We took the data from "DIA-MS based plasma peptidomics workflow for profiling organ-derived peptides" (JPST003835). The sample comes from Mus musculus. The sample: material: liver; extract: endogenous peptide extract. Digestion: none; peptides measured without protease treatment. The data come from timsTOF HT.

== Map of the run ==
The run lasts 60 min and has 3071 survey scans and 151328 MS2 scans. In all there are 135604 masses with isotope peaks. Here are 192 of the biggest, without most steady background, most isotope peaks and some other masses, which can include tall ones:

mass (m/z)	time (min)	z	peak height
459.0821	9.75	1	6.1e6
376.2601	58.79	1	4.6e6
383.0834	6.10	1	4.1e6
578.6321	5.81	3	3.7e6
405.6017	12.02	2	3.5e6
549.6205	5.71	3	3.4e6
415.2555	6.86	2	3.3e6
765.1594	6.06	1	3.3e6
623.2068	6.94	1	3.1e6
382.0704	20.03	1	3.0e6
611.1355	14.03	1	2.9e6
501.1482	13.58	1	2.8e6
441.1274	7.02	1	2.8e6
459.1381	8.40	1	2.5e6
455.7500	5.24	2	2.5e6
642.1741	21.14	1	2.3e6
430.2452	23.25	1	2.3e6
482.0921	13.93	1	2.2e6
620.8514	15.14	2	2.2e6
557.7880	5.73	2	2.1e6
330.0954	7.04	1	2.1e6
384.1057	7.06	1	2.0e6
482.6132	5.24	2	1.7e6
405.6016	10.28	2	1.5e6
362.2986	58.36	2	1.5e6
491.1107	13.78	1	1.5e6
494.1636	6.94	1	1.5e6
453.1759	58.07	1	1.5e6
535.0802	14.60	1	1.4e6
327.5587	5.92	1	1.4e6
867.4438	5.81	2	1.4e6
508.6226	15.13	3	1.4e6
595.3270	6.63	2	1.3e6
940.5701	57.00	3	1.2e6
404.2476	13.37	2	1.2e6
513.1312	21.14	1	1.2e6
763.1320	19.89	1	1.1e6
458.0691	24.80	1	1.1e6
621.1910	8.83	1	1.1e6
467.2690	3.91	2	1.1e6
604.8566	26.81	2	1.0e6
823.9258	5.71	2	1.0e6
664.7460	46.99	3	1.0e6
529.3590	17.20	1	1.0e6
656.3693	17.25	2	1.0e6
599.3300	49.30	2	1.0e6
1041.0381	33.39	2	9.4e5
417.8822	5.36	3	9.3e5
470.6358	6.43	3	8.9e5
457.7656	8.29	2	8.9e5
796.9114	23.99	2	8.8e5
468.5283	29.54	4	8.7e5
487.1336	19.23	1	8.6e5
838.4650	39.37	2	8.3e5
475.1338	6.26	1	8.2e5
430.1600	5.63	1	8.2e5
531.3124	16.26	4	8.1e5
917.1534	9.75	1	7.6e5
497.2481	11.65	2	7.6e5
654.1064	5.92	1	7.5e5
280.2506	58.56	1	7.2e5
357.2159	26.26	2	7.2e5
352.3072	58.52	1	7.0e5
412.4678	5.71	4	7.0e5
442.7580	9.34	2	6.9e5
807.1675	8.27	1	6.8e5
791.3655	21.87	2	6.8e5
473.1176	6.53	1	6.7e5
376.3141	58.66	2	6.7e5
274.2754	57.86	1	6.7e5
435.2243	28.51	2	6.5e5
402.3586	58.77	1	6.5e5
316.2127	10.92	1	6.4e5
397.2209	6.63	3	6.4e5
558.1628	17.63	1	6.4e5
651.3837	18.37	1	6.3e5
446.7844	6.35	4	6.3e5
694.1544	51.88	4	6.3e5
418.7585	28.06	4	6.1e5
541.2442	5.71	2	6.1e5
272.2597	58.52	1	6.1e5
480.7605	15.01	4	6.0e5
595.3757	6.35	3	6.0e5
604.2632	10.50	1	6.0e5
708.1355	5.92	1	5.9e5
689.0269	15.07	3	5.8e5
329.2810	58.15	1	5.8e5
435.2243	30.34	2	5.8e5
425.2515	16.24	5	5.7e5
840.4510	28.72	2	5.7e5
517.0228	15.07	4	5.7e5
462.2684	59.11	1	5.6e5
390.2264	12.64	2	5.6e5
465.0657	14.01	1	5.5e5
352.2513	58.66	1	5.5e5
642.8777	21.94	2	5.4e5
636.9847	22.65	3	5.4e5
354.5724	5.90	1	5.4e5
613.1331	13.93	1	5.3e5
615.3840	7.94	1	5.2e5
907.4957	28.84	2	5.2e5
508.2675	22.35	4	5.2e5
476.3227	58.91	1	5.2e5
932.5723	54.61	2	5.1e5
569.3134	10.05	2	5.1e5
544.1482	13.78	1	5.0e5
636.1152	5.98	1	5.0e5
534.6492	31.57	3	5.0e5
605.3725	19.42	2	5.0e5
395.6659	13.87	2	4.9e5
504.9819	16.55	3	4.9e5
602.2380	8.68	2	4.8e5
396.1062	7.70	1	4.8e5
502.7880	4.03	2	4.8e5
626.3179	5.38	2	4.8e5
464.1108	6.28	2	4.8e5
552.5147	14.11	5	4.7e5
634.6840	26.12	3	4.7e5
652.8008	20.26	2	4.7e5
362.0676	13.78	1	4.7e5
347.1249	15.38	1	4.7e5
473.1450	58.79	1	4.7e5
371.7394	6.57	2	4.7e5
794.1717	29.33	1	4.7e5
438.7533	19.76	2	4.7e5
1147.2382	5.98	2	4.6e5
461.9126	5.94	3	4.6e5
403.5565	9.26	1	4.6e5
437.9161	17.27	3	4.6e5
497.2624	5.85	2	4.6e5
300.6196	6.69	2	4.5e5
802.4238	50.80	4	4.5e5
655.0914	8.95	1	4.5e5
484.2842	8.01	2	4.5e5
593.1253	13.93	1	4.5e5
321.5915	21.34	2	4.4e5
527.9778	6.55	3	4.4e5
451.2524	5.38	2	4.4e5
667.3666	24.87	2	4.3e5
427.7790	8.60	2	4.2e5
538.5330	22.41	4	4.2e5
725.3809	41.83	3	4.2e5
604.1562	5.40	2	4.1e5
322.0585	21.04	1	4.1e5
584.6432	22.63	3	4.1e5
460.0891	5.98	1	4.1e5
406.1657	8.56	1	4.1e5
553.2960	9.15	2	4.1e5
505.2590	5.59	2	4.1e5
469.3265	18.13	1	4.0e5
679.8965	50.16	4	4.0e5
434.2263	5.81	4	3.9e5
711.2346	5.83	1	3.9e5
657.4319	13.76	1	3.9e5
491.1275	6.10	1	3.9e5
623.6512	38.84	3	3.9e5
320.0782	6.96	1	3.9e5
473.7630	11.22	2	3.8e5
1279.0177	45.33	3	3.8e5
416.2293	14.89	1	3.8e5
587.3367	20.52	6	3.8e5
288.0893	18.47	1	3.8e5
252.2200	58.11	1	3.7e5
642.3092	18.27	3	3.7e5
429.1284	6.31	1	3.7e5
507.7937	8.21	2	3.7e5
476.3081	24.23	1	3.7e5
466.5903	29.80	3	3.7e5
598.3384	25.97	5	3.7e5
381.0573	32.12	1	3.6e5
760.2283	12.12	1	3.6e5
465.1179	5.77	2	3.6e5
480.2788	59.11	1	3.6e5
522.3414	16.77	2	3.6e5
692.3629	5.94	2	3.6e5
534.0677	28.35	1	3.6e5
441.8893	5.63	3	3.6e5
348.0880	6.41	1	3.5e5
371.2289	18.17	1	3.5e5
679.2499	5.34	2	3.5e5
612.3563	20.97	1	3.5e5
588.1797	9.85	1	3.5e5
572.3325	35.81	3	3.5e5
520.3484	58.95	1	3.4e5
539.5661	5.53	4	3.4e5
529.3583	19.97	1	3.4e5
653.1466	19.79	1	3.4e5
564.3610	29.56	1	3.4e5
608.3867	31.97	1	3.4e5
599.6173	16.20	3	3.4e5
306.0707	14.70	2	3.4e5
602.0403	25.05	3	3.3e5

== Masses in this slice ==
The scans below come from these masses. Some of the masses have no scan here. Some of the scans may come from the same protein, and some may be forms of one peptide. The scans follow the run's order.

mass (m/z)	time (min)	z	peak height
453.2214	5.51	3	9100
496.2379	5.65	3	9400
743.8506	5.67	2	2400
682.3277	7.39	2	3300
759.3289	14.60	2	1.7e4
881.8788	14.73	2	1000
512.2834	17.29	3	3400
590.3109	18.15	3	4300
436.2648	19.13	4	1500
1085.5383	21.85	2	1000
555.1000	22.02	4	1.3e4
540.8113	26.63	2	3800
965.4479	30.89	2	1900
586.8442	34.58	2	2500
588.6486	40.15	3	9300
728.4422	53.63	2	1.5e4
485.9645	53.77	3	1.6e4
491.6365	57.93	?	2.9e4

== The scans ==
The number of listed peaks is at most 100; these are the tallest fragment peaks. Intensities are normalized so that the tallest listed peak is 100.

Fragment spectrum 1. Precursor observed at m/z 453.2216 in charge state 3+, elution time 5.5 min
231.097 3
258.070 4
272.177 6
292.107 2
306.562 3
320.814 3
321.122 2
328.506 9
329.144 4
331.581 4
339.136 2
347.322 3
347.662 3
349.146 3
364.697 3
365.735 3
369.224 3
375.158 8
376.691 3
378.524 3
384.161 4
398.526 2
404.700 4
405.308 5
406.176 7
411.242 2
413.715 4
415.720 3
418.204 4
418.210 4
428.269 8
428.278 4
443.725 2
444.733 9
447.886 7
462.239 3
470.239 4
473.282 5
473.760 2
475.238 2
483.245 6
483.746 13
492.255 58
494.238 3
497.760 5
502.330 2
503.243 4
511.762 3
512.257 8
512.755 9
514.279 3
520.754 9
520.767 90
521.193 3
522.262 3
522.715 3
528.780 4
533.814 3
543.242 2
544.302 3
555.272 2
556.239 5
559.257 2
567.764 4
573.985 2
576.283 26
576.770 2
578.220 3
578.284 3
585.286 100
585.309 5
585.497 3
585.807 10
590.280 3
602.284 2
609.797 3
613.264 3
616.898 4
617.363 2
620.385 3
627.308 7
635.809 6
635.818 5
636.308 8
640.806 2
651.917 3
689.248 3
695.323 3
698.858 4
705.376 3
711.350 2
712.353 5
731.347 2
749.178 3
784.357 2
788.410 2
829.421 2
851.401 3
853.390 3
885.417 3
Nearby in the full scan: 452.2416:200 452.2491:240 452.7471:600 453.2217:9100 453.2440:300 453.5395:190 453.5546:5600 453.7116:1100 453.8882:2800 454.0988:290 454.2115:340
Explained peaks: [(428.269, "y(3) +RPR"), (364.697, "y(6)^2 +GQD"), (829.421, "y(7) +T"), (443.725, "y(8)^2 +G"), (492.255, "y(9)^2 +P"), (520.767, "y(10)^2 +G"), (585.286, "y(11)^2 +E"), (635.809, "y(12)^2 +T"), (375.158, "b(4)"), (411.242, "y(3)-NH3"), (711.350, "y(6)-NH3"), (483.245, "y(9)-H2O^2"), (483.746, "y(9)-NH3^2"), (511.762, "y(10)-H2O^2"), (512.257, "y(10)-NH3^2"), (576.283, "y(11)-H2O^2"), (576.770, "y(11)-NH3^2"), (627.308, "y(12)-NH3^2"), (231.097, "internal TE"), (556.239, "internal PGTGQD"), (512.755, "y(10)-NH3^2 isotope"), (636.308, "y(12)^2 isotope")]
Assignment: STEGPGTGQDRPR
Assignment confidence: 0.99

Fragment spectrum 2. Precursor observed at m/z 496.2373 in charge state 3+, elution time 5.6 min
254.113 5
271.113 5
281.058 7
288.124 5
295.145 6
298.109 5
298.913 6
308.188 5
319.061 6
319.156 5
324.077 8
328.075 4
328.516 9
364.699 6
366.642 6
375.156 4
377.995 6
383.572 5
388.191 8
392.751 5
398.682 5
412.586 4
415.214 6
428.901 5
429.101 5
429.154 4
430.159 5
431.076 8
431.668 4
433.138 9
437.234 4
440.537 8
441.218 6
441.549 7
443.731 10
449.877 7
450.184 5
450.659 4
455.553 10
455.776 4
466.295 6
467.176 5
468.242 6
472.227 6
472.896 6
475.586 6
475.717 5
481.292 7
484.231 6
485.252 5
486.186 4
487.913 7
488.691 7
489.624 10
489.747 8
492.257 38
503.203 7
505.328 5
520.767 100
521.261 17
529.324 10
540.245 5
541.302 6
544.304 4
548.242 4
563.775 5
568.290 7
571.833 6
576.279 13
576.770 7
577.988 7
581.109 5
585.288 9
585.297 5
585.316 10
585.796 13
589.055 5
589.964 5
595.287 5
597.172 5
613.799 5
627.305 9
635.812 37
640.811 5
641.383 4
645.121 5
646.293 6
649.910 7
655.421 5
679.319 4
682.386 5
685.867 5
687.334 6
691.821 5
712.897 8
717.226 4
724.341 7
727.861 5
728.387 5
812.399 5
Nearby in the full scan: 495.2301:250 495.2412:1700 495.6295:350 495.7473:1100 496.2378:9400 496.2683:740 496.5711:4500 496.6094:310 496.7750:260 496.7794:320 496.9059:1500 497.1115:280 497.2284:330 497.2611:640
Compared with scan 1, the neutral mass is about 129.05 Da heavier. The peaks in common include scan 1's y(6)^2, y(8)^2, y(9)^2, y(10)^2, y(11)^2 and y(12)^2.
Explained peaks: [(728.387, "y(6)"), (364.699, "y(6)^2"), (415.214, "y(7)^2 +T"), (443.731, "y(8)^2 +G"), (492.257, "y(9)^2 +P"), (520.767, "y(10)^2 +G"), (585.288, "y(11)^2 +E"), (635.812, "y(12)^2 +T"), (679.319, "y(13)^2 +S"), (812.399, "y(7)-NH3"), (576.279, "y(11)-H2O^2"), (576.770, "y(11)-NH3^2"), (627.305, "y(12)-NH3^2"), (429.154, "b(4)-H2O"), (486.186, "b(5)-H2O")]
Assignment: ESTEGPGTGQDRPR
Assignment confidence: 0.99

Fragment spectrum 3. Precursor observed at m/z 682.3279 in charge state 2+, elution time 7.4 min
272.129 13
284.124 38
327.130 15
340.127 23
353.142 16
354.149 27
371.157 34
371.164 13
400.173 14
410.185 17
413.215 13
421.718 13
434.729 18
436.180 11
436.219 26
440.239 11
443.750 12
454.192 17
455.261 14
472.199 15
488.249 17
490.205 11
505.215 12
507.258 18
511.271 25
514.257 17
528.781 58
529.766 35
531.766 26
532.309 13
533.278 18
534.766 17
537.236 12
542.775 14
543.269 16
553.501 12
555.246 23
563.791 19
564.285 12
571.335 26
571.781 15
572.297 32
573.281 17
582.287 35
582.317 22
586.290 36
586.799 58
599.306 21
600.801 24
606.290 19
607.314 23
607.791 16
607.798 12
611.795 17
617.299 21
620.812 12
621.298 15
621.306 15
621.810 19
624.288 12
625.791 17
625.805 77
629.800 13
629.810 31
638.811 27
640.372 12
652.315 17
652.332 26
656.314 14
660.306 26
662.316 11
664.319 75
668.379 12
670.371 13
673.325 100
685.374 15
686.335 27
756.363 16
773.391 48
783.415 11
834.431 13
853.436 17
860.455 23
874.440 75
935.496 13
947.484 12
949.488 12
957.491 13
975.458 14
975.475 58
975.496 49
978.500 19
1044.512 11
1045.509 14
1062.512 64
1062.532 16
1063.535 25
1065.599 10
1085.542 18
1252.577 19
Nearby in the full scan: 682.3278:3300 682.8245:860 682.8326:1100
Explained peaks: [(660.306, "y(6)"), (773.391, "y(7) +I"), (874.440, "y(8) +T"), (975.475, "y(9) +T"), (488.249, "y(9)^2"), (1062.512, "y(10) +S"), (531.766, "y(10)^2"), (582.287, "y(11)^2 +T"), (625.805, "y(12)^2 +S"), (860.455, "b(8)"), (947.484, "b(9) +S"), (542.775, "b(10)^2 +H"), (586.290, "b(11)^2 +S"), (629.800, "b(12)^2 +S"), (756.363, "y(7)-NH3"), (957.491, "y(9)-H2O"), (1044.512, "y(10)-H2O"), (1045.509, "y(10)-NH3"), (573.281, "y(11)-H2O^2"), (617.299, "y(12)-NH3^2"), (284.124, "b(3)-H2O"), (371.157, "b(4)-H2O"), (472.199, "b(5)-H2O"), (686.335, "b(7)-H2O"), (421.718, "b(8)-H2O^2"), (621.298, "b(12)-NH3^2"), (673.325, "precursor-H2O^2")]
Assignment: (+42.01)-ASTSTTIRSHSSS
Assignment confidence: 0.99

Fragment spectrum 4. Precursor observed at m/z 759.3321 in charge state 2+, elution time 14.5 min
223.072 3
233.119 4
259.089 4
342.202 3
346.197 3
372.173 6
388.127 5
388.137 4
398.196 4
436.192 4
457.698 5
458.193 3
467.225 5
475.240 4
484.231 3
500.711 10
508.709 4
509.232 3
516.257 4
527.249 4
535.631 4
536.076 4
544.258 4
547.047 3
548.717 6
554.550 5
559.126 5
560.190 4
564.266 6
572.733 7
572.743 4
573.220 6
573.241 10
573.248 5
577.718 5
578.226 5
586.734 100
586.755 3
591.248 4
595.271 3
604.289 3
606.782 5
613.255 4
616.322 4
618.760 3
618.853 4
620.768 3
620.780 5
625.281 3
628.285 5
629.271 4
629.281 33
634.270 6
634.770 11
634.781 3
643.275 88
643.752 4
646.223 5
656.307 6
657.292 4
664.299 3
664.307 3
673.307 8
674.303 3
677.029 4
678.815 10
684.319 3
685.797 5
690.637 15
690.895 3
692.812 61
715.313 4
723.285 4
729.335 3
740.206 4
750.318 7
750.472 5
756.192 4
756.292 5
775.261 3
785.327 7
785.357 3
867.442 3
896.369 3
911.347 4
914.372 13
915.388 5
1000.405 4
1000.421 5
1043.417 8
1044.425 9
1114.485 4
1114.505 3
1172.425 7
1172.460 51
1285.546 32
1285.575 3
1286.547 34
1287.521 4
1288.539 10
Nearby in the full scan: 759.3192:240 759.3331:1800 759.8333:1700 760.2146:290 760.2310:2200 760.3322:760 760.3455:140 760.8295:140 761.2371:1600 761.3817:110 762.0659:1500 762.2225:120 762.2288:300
Explained peaks: [(346.197, "y(3) +LVD"), (475.240, "y(4) +E"), (604.289, "y(5) +E"), (673.307, "y(11)^2"), (398.196, "b(4)"), (527.249, "b(5) +E"), (785.327, "b(7) +EE"), (914.372, "b(8) +E"), (457.698, "b(8)^2"), (1043.417, "b(9) +E"), (1172.460, "b(10) +E"), (586.734, "b(10)^2"), (1285.546, "b(11) +L"), (643.275, "b(11)^2"), (692.812, "b(12)^2 +V"), (715.313, "y(6)-H2O"), (664.299, "y(11)-H2O^2"), (509.232, "b(5)-H2O"), (896.369, "b(8)-H2O"), (577.718, "b(10)-H2O^2"), (578.226, "b(10)-NH3^2"), (634.270, "b(11)-H2O^2"), (634.770, "b(11)-NH3^2"), (750.318, "precursor-H2O^2"), (342.202, "internal ELV"), (388.137, "internal EEE"), (1044.425, "b(9) isotope"), (1286.547, "b(11) isotope")]
Assignment: GDPKEEEEEELVD
Assignment confidence: 0.99

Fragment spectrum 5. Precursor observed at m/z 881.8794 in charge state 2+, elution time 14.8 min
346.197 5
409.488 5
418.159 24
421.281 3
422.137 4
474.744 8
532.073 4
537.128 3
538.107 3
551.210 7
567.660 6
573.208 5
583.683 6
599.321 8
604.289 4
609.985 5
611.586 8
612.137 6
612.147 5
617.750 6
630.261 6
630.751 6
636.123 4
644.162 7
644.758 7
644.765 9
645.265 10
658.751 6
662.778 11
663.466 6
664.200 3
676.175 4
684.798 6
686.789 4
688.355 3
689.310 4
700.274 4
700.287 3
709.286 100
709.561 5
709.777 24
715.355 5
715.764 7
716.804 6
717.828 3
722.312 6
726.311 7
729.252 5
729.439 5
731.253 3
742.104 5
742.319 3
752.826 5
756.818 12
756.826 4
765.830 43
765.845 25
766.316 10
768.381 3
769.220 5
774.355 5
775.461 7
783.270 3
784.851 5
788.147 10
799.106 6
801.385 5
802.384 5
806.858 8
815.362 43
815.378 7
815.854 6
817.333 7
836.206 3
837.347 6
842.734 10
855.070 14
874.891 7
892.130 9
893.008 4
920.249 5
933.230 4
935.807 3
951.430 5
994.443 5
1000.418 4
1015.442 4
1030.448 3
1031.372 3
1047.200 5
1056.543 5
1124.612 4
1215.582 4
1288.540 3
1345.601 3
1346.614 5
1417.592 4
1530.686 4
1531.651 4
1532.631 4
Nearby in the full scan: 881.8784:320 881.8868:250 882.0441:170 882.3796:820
Relative to scan 4, the neutral mass is about 245.09 Da heavier. Shared peaks include that scan's y(3) and y(5). Shifted by that mass, divided by the ion's charge: that scan's b(9) to 1288.540 (b(12) here), b(10)^2 to 709.286 (b(13)^2 here), b(11)^2 to 765.830 (b(14)^2 here), b(12)^2 to 815.362 (b(15)^2 here).
Explained peaks: [(346.197, "y(3) +LVD"), (604.289, "y(5) +EE"), (1345.601, "y(11)"), (418.159, "b(5)"), (1030.448, "b(10)"), (1288.540, "b(12) +EE"), (644.765, "b(12)^2"), (709.286, "b(13)^2 +E"), (765.830, "b(14)^2 +L"), (815.362, "b(15)^2 +V"), (722.312, "y(12)-NH3^2"), (700.274, "b(13)-H2O^2"), (756.818, "b(14)-H2O^2"), (806.858, "b(15)-NH3^2"), (645.265, "b(12)^2 isotope"), (1346.614, "y(11) isotope")]
Assignment: TGSGDPKEEEEEELVD
Assignment confidence: 0.75

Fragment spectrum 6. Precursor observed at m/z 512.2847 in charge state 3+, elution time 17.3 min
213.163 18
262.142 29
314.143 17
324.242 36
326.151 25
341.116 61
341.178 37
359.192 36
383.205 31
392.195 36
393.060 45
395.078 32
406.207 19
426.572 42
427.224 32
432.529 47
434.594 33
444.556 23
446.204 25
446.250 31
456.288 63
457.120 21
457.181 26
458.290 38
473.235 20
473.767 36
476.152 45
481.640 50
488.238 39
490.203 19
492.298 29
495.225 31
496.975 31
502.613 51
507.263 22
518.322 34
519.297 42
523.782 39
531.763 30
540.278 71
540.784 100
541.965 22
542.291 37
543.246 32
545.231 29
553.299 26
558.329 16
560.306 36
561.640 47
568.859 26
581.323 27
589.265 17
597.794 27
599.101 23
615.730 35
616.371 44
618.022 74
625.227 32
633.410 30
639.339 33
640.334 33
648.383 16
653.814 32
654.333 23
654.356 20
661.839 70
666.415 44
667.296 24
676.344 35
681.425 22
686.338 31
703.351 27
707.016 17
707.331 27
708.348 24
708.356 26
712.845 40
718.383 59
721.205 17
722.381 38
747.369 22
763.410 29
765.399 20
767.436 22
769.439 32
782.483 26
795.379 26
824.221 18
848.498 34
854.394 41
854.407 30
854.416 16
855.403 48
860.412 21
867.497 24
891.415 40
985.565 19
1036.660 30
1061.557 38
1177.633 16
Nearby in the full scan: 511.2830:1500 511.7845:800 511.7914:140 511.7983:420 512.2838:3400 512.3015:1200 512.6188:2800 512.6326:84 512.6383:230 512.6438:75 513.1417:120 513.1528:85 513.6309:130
Explained peaks: [(262.142, "y(2) +KD"), (359.192, "y(3) +P"), (473.235, "y(4) +N"), (707.331, "y(6) +FS"), (854.407, "y(7) +F"), (540.278, "y(9)^2 +PK"), (597.794, "y(10)^2 +D"), (661.839, "y(11)^2 +K"), (718.383, "y(12)^2 +L"), (213.163, "b(2) +VL"), (456.288, "b(4) +KD"), (681.425, "b(6) +PK"), (341.178, "y(3)-H2O"), (543.246, "y(5)-NH3"), (1061.557, "y(9)-H2O"), (531.763, "y(9)-NH3^2")]
Assignment: VLKDPKFFSNPKD
Assignment confidence: 0.99

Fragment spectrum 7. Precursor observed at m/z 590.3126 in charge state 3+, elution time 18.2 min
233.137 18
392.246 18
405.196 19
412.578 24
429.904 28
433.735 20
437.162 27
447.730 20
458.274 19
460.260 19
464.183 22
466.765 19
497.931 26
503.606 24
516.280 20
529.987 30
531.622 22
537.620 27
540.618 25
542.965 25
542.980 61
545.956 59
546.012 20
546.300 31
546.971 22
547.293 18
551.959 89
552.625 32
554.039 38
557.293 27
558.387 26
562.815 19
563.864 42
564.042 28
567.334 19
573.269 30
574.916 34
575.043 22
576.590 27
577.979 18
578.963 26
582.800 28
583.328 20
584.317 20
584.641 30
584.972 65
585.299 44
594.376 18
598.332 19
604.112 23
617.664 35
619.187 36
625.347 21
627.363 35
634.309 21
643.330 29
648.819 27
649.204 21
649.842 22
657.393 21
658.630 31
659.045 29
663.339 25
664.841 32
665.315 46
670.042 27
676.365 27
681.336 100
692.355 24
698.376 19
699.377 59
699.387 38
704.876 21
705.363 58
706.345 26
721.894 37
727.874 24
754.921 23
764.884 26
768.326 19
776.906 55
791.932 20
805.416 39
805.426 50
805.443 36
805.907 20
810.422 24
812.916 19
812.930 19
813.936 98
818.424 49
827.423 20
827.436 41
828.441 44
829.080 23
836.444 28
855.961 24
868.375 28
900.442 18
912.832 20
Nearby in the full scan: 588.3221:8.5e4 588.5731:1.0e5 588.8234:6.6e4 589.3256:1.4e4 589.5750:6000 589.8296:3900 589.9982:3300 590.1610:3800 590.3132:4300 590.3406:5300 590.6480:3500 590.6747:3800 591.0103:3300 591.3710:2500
Explained peaks: [(681.336, "b(5)"), (663.339, "b(10)^2"), (776.906, "b(12)^2 +VQ"), (827.436, "b(13)^2 +T"), (818.424, "b(13)-H2O^2"), (584.317, "precursor-H2O^3"), (584.641, "precursor-NH3^3")]
Assignment: RYVFDTQKRMVQTP
Assignment confidence: 0.85

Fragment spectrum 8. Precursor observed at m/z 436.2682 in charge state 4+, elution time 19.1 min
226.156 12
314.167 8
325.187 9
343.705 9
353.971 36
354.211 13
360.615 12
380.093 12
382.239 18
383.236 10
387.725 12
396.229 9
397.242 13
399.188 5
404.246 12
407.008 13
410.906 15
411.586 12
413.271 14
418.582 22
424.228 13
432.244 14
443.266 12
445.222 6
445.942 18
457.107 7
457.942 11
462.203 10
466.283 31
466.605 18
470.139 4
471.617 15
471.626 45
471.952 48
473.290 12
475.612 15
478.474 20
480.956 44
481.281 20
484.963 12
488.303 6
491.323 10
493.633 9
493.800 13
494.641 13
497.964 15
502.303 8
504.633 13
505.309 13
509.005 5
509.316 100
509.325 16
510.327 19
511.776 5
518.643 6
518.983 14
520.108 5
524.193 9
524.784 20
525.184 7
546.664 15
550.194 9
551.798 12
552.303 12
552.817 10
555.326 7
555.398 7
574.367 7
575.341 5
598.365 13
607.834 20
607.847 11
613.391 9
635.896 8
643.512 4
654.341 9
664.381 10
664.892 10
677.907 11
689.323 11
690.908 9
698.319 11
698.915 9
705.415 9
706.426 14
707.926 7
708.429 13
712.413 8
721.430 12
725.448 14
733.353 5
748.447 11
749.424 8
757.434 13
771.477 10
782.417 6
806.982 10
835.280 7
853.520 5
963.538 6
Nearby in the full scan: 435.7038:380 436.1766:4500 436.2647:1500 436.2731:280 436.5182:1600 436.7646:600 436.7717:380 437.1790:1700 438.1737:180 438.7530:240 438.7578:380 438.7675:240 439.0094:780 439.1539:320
Explained peaks: [(509.316, "y(8)^2"), (771.477, "y(12)^2"), (314.167, "b(3) +EAL"), (725.448, "b(6) +VRR"), (853.520, "b(7) +K"), (491.323, "b(8)^2 +K"), (677.907, "b(11)^2 +MEL"), (706.426, "y(11)-NH3^2"), (708.429, "b(6)-NH3")]
Assignment: EALVRRKKMELLQK
Assignment confidence: 0.40

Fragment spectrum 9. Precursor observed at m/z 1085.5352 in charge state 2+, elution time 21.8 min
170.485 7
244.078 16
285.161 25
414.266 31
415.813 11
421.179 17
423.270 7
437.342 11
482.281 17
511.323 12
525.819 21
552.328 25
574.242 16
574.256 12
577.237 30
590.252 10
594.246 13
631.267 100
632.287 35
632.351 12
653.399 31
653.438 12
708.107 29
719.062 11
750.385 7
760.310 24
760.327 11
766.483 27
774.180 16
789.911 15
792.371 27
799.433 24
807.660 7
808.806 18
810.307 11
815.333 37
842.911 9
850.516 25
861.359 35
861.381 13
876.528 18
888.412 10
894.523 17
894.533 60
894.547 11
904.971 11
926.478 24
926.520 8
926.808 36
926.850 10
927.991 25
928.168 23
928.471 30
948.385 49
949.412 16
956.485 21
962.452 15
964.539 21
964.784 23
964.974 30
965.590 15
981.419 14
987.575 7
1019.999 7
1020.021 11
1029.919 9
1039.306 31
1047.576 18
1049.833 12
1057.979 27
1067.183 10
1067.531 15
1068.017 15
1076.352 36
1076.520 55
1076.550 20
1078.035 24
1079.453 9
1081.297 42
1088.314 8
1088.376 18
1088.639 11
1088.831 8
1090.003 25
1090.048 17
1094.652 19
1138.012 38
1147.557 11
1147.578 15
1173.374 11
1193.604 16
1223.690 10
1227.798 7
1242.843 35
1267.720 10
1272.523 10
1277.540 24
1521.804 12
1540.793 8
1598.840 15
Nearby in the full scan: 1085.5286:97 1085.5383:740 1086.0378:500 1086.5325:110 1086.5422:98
Explained peaks: [(574.242, "y(6)"), (631.267, "y(7) +G"), (760.310, "y(8) +E"), (861.359, "y(9) +T"), (948.385, "y(10) +S"), (414.266, "b(4)"), (511.323, "b(5) +P"), (653.399, "b(7) +AA"), (766.483, "b(8) +L"), (894.547, "b(9) +Q"), (965.590, "b(10) +A"), (926.478, "b(19)^2"), (876.528, "b(9)-H2O"), (1521.804, "b(15)-H2O"), (789.911, "b(16)-H2O^2"), (1076.520, "precursor-H2O^2")]
Assignment: KATIPAALQAQESTEGPGTGQD
Assignment confidence: 0.99

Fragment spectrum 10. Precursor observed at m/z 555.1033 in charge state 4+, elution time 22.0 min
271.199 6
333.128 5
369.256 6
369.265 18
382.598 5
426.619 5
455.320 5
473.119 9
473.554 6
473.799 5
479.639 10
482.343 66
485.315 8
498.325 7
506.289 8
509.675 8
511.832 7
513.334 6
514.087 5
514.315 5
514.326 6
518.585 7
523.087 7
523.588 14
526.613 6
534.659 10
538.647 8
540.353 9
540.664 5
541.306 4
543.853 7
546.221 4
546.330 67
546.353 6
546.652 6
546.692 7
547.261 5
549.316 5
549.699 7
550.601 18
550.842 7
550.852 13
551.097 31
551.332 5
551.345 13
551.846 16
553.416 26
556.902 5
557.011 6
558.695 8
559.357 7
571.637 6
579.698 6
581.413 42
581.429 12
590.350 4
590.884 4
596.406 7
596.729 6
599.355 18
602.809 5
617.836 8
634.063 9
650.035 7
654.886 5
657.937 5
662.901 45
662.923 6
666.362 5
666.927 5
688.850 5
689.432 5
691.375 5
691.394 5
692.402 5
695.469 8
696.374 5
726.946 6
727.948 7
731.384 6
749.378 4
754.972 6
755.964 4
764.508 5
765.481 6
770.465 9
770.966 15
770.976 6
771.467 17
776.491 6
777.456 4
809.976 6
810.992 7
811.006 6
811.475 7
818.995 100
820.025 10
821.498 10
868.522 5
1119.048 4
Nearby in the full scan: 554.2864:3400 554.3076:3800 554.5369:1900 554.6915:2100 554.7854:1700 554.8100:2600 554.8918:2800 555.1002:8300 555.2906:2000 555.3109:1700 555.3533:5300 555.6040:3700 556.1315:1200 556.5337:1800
Explained peaks: [(691.394, "y(5)"), (549.316, "y(8)^2 +RLH"), (662.901, "y(10)^2 +KV"), (726.946, "y(11)^2 +K"), (770.465, "y(12)^2 +S"), (818.995, "y(13)^2 +P"), (546.330, "y(13)^3"), (868.522, "y(14)^2 +V"), (369.265, "b(3) +RIV"), (482.343, "b(4) +L"), (581.413, "b(5) +V"), (695.469, "b(12)^2"), (509.675, "b(13)^3 +H"), (558.695, "b(14)^3 +F"), (590.350, "y(9)-NH3^2"), (809.976, "y(13)-H2O^2"), (553.416, "a(5)"), (550.601, "precursor-H2O^4"), (550.842, "precursor-NH3^4"), (540.353, "internal PSKKV"), (550.852, "precursor-H2O^4 isotope"), (770.966, "y(12)^2 isotope"), (771.467, "y(12)^2 2nd isotope")]
Assignment: RIVLVPSKKVRLHFLQRQ
Assignment confidence: 0.99

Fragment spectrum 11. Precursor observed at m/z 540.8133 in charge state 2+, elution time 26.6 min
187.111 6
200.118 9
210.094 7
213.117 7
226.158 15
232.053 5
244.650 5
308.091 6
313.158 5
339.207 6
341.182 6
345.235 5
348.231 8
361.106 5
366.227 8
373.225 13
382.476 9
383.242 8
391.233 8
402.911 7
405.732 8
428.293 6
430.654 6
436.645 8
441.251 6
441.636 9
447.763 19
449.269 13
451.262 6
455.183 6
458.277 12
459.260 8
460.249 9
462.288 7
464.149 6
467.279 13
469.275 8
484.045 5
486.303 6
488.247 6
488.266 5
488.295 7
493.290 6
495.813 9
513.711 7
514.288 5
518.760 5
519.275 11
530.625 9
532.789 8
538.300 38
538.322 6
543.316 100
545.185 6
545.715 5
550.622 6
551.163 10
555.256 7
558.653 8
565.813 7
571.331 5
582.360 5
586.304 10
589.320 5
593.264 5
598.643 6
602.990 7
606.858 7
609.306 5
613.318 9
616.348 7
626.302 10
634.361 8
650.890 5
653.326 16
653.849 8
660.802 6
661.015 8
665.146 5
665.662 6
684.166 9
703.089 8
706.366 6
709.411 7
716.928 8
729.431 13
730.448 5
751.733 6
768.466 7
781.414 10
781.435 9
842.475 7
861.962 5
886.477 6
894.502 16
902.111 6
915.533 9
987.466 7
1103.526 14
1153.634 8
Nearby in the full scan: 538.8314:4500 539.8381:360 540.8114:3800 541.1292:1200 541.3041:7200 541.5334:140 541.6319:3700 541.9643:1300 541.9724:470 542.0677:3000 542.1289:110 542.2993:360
Explained peaks: [(313.158, "y(2) +FF"), (441.251, "y(3) +K"), (538.300, "y(4) +P"), (653.326, "y(5) +D"), (781.435, "y(6) +K"), (894.502, "y(7) +L"), (447.763, "y(7)^2"), (187.111, "b(2) +SV"), (428.293, "b(4) +LK"), (543.316, "b(5) +D"), (768.466, "b(7) +PK"), (915.533, "b(8) +F"), (458.277, "b(8)^2"), (488.295, "y(8)-H2O^2"), (449.269, "b(8)-H2O^2"), (341.182, "internal KDP"), (373.225, "internal PKF")]
Assignment: SVLKDPKFF
Assignment confidence: 0.99

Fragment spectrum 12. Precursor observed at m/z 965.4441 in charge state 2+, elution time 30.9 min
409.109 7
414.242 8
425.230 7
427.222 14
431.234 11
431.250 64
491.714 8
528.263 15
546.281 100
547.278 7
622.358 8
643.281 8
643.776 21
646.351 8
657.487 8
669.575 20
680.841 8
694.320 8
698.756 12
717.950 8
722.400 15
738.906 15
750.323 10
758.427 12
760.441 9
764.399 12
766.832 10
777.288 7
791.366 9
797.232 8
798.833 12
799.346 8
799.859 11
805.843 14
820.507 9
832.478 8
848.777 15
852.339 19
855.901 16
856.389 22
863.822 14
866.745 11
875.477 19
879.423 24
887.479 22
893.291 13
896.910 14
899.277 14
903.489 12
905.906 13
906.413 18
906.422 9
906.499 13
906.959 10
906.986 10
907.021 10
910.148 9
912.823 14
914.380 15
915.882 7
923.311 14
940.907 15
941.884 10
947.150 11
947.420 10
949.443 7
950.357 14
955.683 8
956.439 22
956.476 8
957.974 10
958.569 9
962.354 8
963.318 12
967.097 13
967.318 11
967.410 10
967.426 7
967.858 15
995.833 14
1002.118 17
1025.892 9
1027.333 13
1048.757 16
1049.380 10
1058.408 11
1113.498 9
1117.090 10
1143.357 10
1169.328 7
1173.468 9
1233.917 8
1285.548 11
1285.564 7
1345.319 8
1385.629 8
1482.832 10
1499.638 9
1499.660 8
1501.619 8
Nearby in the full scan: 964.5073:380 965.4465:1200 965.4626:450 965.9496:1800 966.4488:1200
Compared with scan 4, this peptide measures about 412.22 Da heavier. Shared peaks include that scan's b(8), b(11) and b(11)^2. Moved by the same mass, divided by the ion's charge: that scan's y(3) to 758.427 (y(7) here), y(4) to 887.479 (y(8) here), y(11)^2 to 879.423 (y(15)^2 here).
Explained peaks: [(431.250, "y(4)"), (546.281, "y(5) +D"), (758.427, "y(7) +LV"), (887.479, "y(8) +E"), (879.423, "y(15)^2"), (914.380, "b(8)"), (1285.548, "b(11) +EEL"), (643.281, "b(11)^2"), (1499.638, "b(13) +VD"), (750.323, "b(13)^2"), (798.833, "b(14)^2 +P"), (905.906, "b(16)^2 +LT"), (528.263, "y(5)-H2O"), (1385.629, "y(12)-H2O"), (896.910, "b(16)-H2O^2"), (956.439, "precursor-H2O^2"), (427.222, "internal DPLT"), (906.413, "b(16)^2 isotope")]
Assignment: GDPKEEEEEELVDPLTT
Assignment confidence: 0.99

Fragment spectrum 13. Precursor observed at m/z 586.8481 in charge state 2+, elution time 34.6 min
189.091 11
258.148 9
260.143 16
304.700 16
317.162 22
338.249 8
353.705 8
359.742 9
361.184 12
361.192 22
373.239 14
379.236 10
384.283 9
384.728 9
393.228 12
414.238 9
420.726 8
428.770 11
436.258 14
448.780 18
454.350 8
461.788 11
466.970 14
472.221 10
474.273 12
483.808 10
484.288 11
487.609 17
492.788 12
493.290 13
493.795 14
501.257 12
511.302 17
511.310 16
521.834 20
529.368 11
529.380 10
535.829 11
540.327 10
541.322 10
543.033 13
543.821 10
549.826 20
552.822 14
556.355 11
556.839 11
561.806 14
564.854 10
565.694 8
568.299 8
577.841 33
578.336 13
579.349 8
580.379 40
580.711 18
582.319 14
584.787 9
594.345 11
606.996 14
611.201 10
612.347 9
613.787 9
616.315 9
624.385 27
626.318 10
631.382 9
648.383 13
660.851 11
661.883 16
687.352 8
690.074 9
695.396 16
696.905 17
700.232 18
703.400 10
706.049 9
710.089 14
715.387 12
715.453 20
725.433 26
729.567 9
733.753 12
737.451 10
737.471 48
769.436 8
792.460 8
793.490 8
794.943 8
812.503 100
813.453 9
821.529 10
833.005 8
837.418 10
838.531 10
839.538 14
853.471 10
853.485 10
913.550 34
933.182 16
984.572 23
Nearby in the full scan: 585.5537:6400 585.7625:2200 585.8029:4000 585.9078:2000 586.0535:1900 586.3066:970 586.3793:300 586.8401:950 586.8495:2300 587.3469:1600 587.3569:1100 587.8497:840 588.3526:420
Explained peaks: [(529.368, "y(5)"), (715.453, "y(6) +W"), (812.503, "y(7) +P"), (913.550, "y(8) +T"), (260.143, "b(2) +MK"), (361.192, "b(3) +T"), (984.572, "b(8)"), (492.788, "b(8)^2"), (626.318, "b(5)-H2O"), (853.471, "b(7)-H2O"), (540.327, "b(9)-H2O^2"), (577.841, "precursor-H2O^2"), (578.336, "precursor-NH3^2"), (511.302, "internal PWKV"), (624.385, "internal PWKVL"), (737.471, "internal PWKVLL"), (493.290, "b(8)^2 isotope"), (493.795, "b(8)^2 2nd isotope")]
Assignment: MKTPWKVLLG
Assignment confidence: 0.99

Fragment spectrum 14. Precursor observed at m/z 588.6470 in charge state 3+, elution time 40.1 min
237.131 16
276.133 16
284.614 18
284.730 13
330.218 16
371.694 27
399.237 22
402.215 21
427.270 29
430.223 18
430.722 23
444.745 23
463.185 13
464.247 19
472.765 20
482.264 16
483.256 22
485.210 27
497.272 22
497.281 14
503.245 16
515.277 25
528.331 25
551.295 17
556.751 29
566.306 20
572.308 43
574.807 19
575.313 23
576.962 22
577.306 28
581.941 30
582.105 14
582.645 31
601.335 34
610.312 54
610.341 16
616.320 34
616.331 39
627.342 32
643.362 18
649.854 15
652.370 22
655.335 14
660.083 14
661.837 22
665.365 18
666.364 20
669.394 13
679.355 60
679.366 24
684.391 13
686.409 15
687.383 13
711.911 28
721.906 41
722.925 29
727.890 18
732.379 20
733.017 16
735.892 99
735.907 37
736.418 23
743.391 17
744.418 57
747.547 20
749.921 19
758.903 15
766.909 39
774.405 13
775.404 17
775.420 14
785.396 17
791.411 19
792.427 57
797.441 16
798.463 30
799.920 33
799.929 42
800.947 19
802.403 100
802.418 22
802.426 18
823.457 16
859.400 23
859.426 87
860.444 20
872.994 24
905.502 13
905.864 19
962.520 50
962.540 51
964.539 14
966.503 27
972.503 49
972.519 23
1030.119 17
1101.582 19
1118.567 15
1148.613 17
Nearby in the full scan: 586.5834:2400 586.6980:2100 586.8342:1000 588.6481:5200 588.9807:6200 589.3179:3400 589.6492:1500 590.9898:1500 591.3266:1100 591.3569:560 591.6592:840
Explained peaks: [(792.427, "y(6)"), (905.502, "y(7) +I"), (962.540, "y(8) +G"), (1148.613, "y(9) +W"), (574.807, "y(9)^2"), (503.245, "b(5)"), (616.331, "b(6) +L"), (802.403, "b(7) +W"), (859.426, "b(8) +G"), (430.223, "b(8)^2"), (972.519, "b(9) +I"), (679.355, "b(12)^2 +QKE"), (735.907, "b(13)^2 +L"), (799.929, "b(14)^2 +Q"), (276.133, "y(2)-H2O"), (774.405, "y(6)-H2O"), (775.404, "y(6)-NH3"), (444.745, "y(7)-NH3^2"), (472.765, "y(8)-H2O^2"), (566.306, "y(9)-NH3^2"), (785.396, "b(7)-NH3"), (791.411, "b(14)-NH3^2"), (582.645, "precursor-H2O^3"), (575.313, "y(9)^2 isotope")]
Assignment: KSADTLWGIQKELQF
Assignment confidence: 0.99

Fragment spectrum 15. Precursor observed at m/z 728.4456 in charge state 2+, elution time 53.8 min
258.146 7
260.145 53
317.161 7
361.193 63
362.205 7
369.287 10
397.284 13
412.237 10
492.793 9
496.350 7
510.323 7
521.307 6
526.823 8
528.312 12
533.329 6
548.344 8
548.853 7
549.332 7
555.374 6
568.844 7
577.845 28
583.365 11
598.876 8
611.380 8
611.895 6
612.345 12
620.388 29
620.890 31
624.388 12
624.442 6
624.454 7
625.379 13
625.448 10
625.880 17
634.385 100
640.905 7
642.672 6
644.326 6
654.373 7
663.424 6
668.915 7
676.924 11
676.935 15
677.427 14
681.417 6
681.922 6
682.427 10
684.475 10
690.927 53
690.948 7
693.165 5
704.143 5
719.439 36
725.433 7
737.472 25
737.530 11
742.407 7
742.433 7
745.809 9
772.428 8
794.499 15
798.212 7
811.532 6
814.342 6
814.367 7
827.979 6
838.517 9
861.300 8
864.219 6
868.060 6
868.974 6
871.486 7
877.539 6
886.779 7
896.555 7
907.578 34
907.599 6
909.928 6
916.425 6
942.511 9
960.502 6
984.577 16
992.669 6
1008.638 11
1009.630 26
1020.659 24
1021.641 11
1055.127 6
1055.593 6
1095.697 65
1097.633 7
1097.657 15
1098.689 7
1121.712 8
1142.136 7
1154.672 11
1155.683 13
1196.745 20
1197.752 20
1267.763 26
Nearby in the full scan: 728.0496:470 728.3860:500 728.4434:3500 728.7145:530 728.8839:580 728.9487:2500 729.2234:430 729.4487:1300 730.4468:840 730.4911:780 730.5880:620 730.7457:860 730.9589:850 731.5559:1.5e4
Compared with scan 13, this peptide measures about 283.19 Da heavier. Shared peaks include that scan's b(2), b(3), b(8) and b(8)^2. Shifted by that mass: that scan's y(7) to 1095.697 (y(10) here), y(8) to 1196.745 (y(11) here).
Explained peaks: [(684.475, "y(7)"), (1095.697, "y(10) +PWK"), (548.344, "y(10)^2"), (1196.745, "y(11) +T"), (598.876, "y(11)^2"), (260.145, "b(2) +MK"), (361.193, "b(3) +T"), (644.326, "b(5) +PW"), (772.428, "b(6) +K"), (871.486, "b(7) +V"), (984.577, "b(8) +L"), (492.793, "b(8)^2"), (1097.657, "b(9) +L"), (549.332, "b(9)^2"), (1154.672, "b(10) +G"), (577.845, "b(10)^2"), (1267.763, "b(11) +L"), (634.385, "b(11)^2"), (690.927, "b(12)^2 +L"), (568.844, "b(10)-H2O^2"), (625.379, "b(11)-H2O^2"), (625.880, "b(11)-NH3^2"), (681.922, "b(12)-H2O^2"), (719.439, "precursor-H2O^2"), (397.284, "internal LLGL"), (412.237, "internal PWK"), (624.388, "internal PWKVL"), (737.472, "internal PWKVLL"), (682.427, "b(12)-H2O^2 isotope"), (1155.683, "b(10) isotope"), (1197.752, "y(11) isotope")]
Assignment: MKTPWKVLLGLLG
Assignment confidence: 0.99

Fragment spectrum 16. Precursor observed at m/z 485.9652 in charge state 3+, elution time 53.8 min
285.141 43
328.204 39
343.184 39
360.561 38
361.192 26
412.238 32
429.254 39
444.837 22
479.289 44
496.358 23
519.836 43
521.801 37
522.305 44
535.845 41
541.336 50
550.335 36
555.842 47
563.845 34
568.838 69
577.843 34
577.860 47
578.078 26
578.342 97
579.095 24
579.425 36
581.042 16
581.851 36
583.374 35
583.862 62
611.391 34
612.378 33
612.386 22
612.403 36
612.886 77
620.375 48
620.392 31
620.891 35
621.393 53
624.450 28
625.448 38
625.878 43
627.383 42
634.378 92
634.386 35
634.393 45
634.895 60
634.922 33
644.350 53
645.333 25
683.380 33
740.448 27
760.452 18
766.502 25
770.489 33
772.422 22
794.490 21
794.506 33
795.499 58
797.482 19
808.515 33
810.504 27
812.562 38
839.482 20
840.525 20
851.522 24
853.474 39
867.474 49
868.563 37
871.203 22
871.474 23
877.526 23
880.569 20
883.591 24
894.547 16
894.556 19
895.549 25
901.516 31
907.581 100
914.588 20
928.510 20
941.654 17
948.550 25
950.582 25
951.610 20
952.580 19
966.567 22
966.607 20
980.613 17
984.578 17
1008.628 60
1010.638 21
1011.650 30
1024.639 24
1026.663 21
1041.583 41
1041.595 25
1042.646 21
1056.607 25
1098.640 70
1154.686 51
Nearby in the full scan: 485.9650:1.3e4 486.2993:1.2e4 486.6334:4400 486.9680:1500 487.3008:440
Same neutral mass as scan 15, at another charge and at about the same time. The peaks in common include scan 15's b(3), b(6), b(8), b(10), b(10)^2 and b(11)^2.
Explained peaks: [(812.562, "y(8)"), (361.192, "b(3) +MKT"), (772.422, "b(6) +PWK"), (984.578, "b(8) +VL"), (1154.686, "b(10) +LG"), (577.843, "b(10)^2"), (634.386, "b(11)^2 +L"), (343.184, "b(3)-H2O"), (853.474, "b(7)-H2O"), (966.567, "b(8)-H2O"), (568.838, "b(10)-H2O^2"), (625.878, "b(11)-NH3^2")]
Assignment: MKTPWKVLLGLLG
Assignment confidence: 0.90

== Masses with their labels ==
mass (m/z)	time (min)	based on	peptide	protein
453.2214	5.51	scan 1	STEGPGTGQDRPR	Cyp27a1
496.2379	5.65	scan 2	ESTEGPGTGQDRPR	Cyp27a1
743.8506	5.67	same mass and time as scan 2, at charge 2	ESTEGPGTGQDRPR	Cyp27a1
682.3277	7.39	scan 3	(+42.01)-ASTSTTIRSHSSS	KRT6A of Homo sapiens (or a close relative), a contaminant
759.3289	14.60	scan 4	GDPKEEEEEELVD	Uqcrh
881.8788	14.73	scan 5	TGSGDPKEEEEEELVD (uncertain)	Uqcrh, if the peptide is right
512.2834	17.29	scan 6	VLKDPKFFSNPKD	Cyp2a5 (or a close relative)
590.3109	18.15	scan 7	RYVFDTQKRMVQTP	Eefsec
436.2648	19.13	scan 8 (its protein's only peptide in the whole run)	EALVRRKKMELLQK (only a guess)	Isy1, if the peptide is right (rests on one peptide)
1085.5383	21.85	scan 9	KATIPAALQAQESTEGPGTGQD	Cyp27a1
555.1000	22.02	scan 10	RIVLVPSKKVRLHFLQRQ	Cyp27a1
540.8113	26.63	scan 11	SVLKDPKFF	Cyp2a5 (or a close relative)
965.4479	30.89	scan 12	GDPKEEEEEELVDPLTT	Uqcrh
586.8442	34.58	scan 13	MKTPWKVLLG	Dpp4
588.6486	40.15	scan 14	KSADTLWGIQKELQF	Ldha
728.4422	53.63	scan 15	MKTPWKVLLGLLG	Dpp4
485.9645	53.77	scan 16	MKTPWKVLLGLLG	Dpp4
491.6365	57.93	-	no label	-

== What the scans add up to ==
- Scans 1, 2, 9 and 10: 4 peptides of Sterol 26-hydroxylase, mitochondrial (Cyp27a1, Q9DBG1). These scans cover residues 31-55 and 516-533 of its 533 residues.
- Scans 4 and 12: 2 peptides of Cytochrome b-c1 complex subunit 6, mitochondrial (Uqcrh, P99028). These scans cover residues 14-30 of its 89 residues. Scan 5 may belong here too.
- Scans 6 and 11: 2 peptides of Cytochrome P450 2A5 (Cyp2a5, P20852). These scans cover residues 397-410 of its 494 residues. Each could also come from a close relative.
- Scans 13, 15 and 16: 2 peptides of Dipeptidyl peptidase 4 (Dpp4, P28843). These scans cover residues 1-13 of its 760 residues.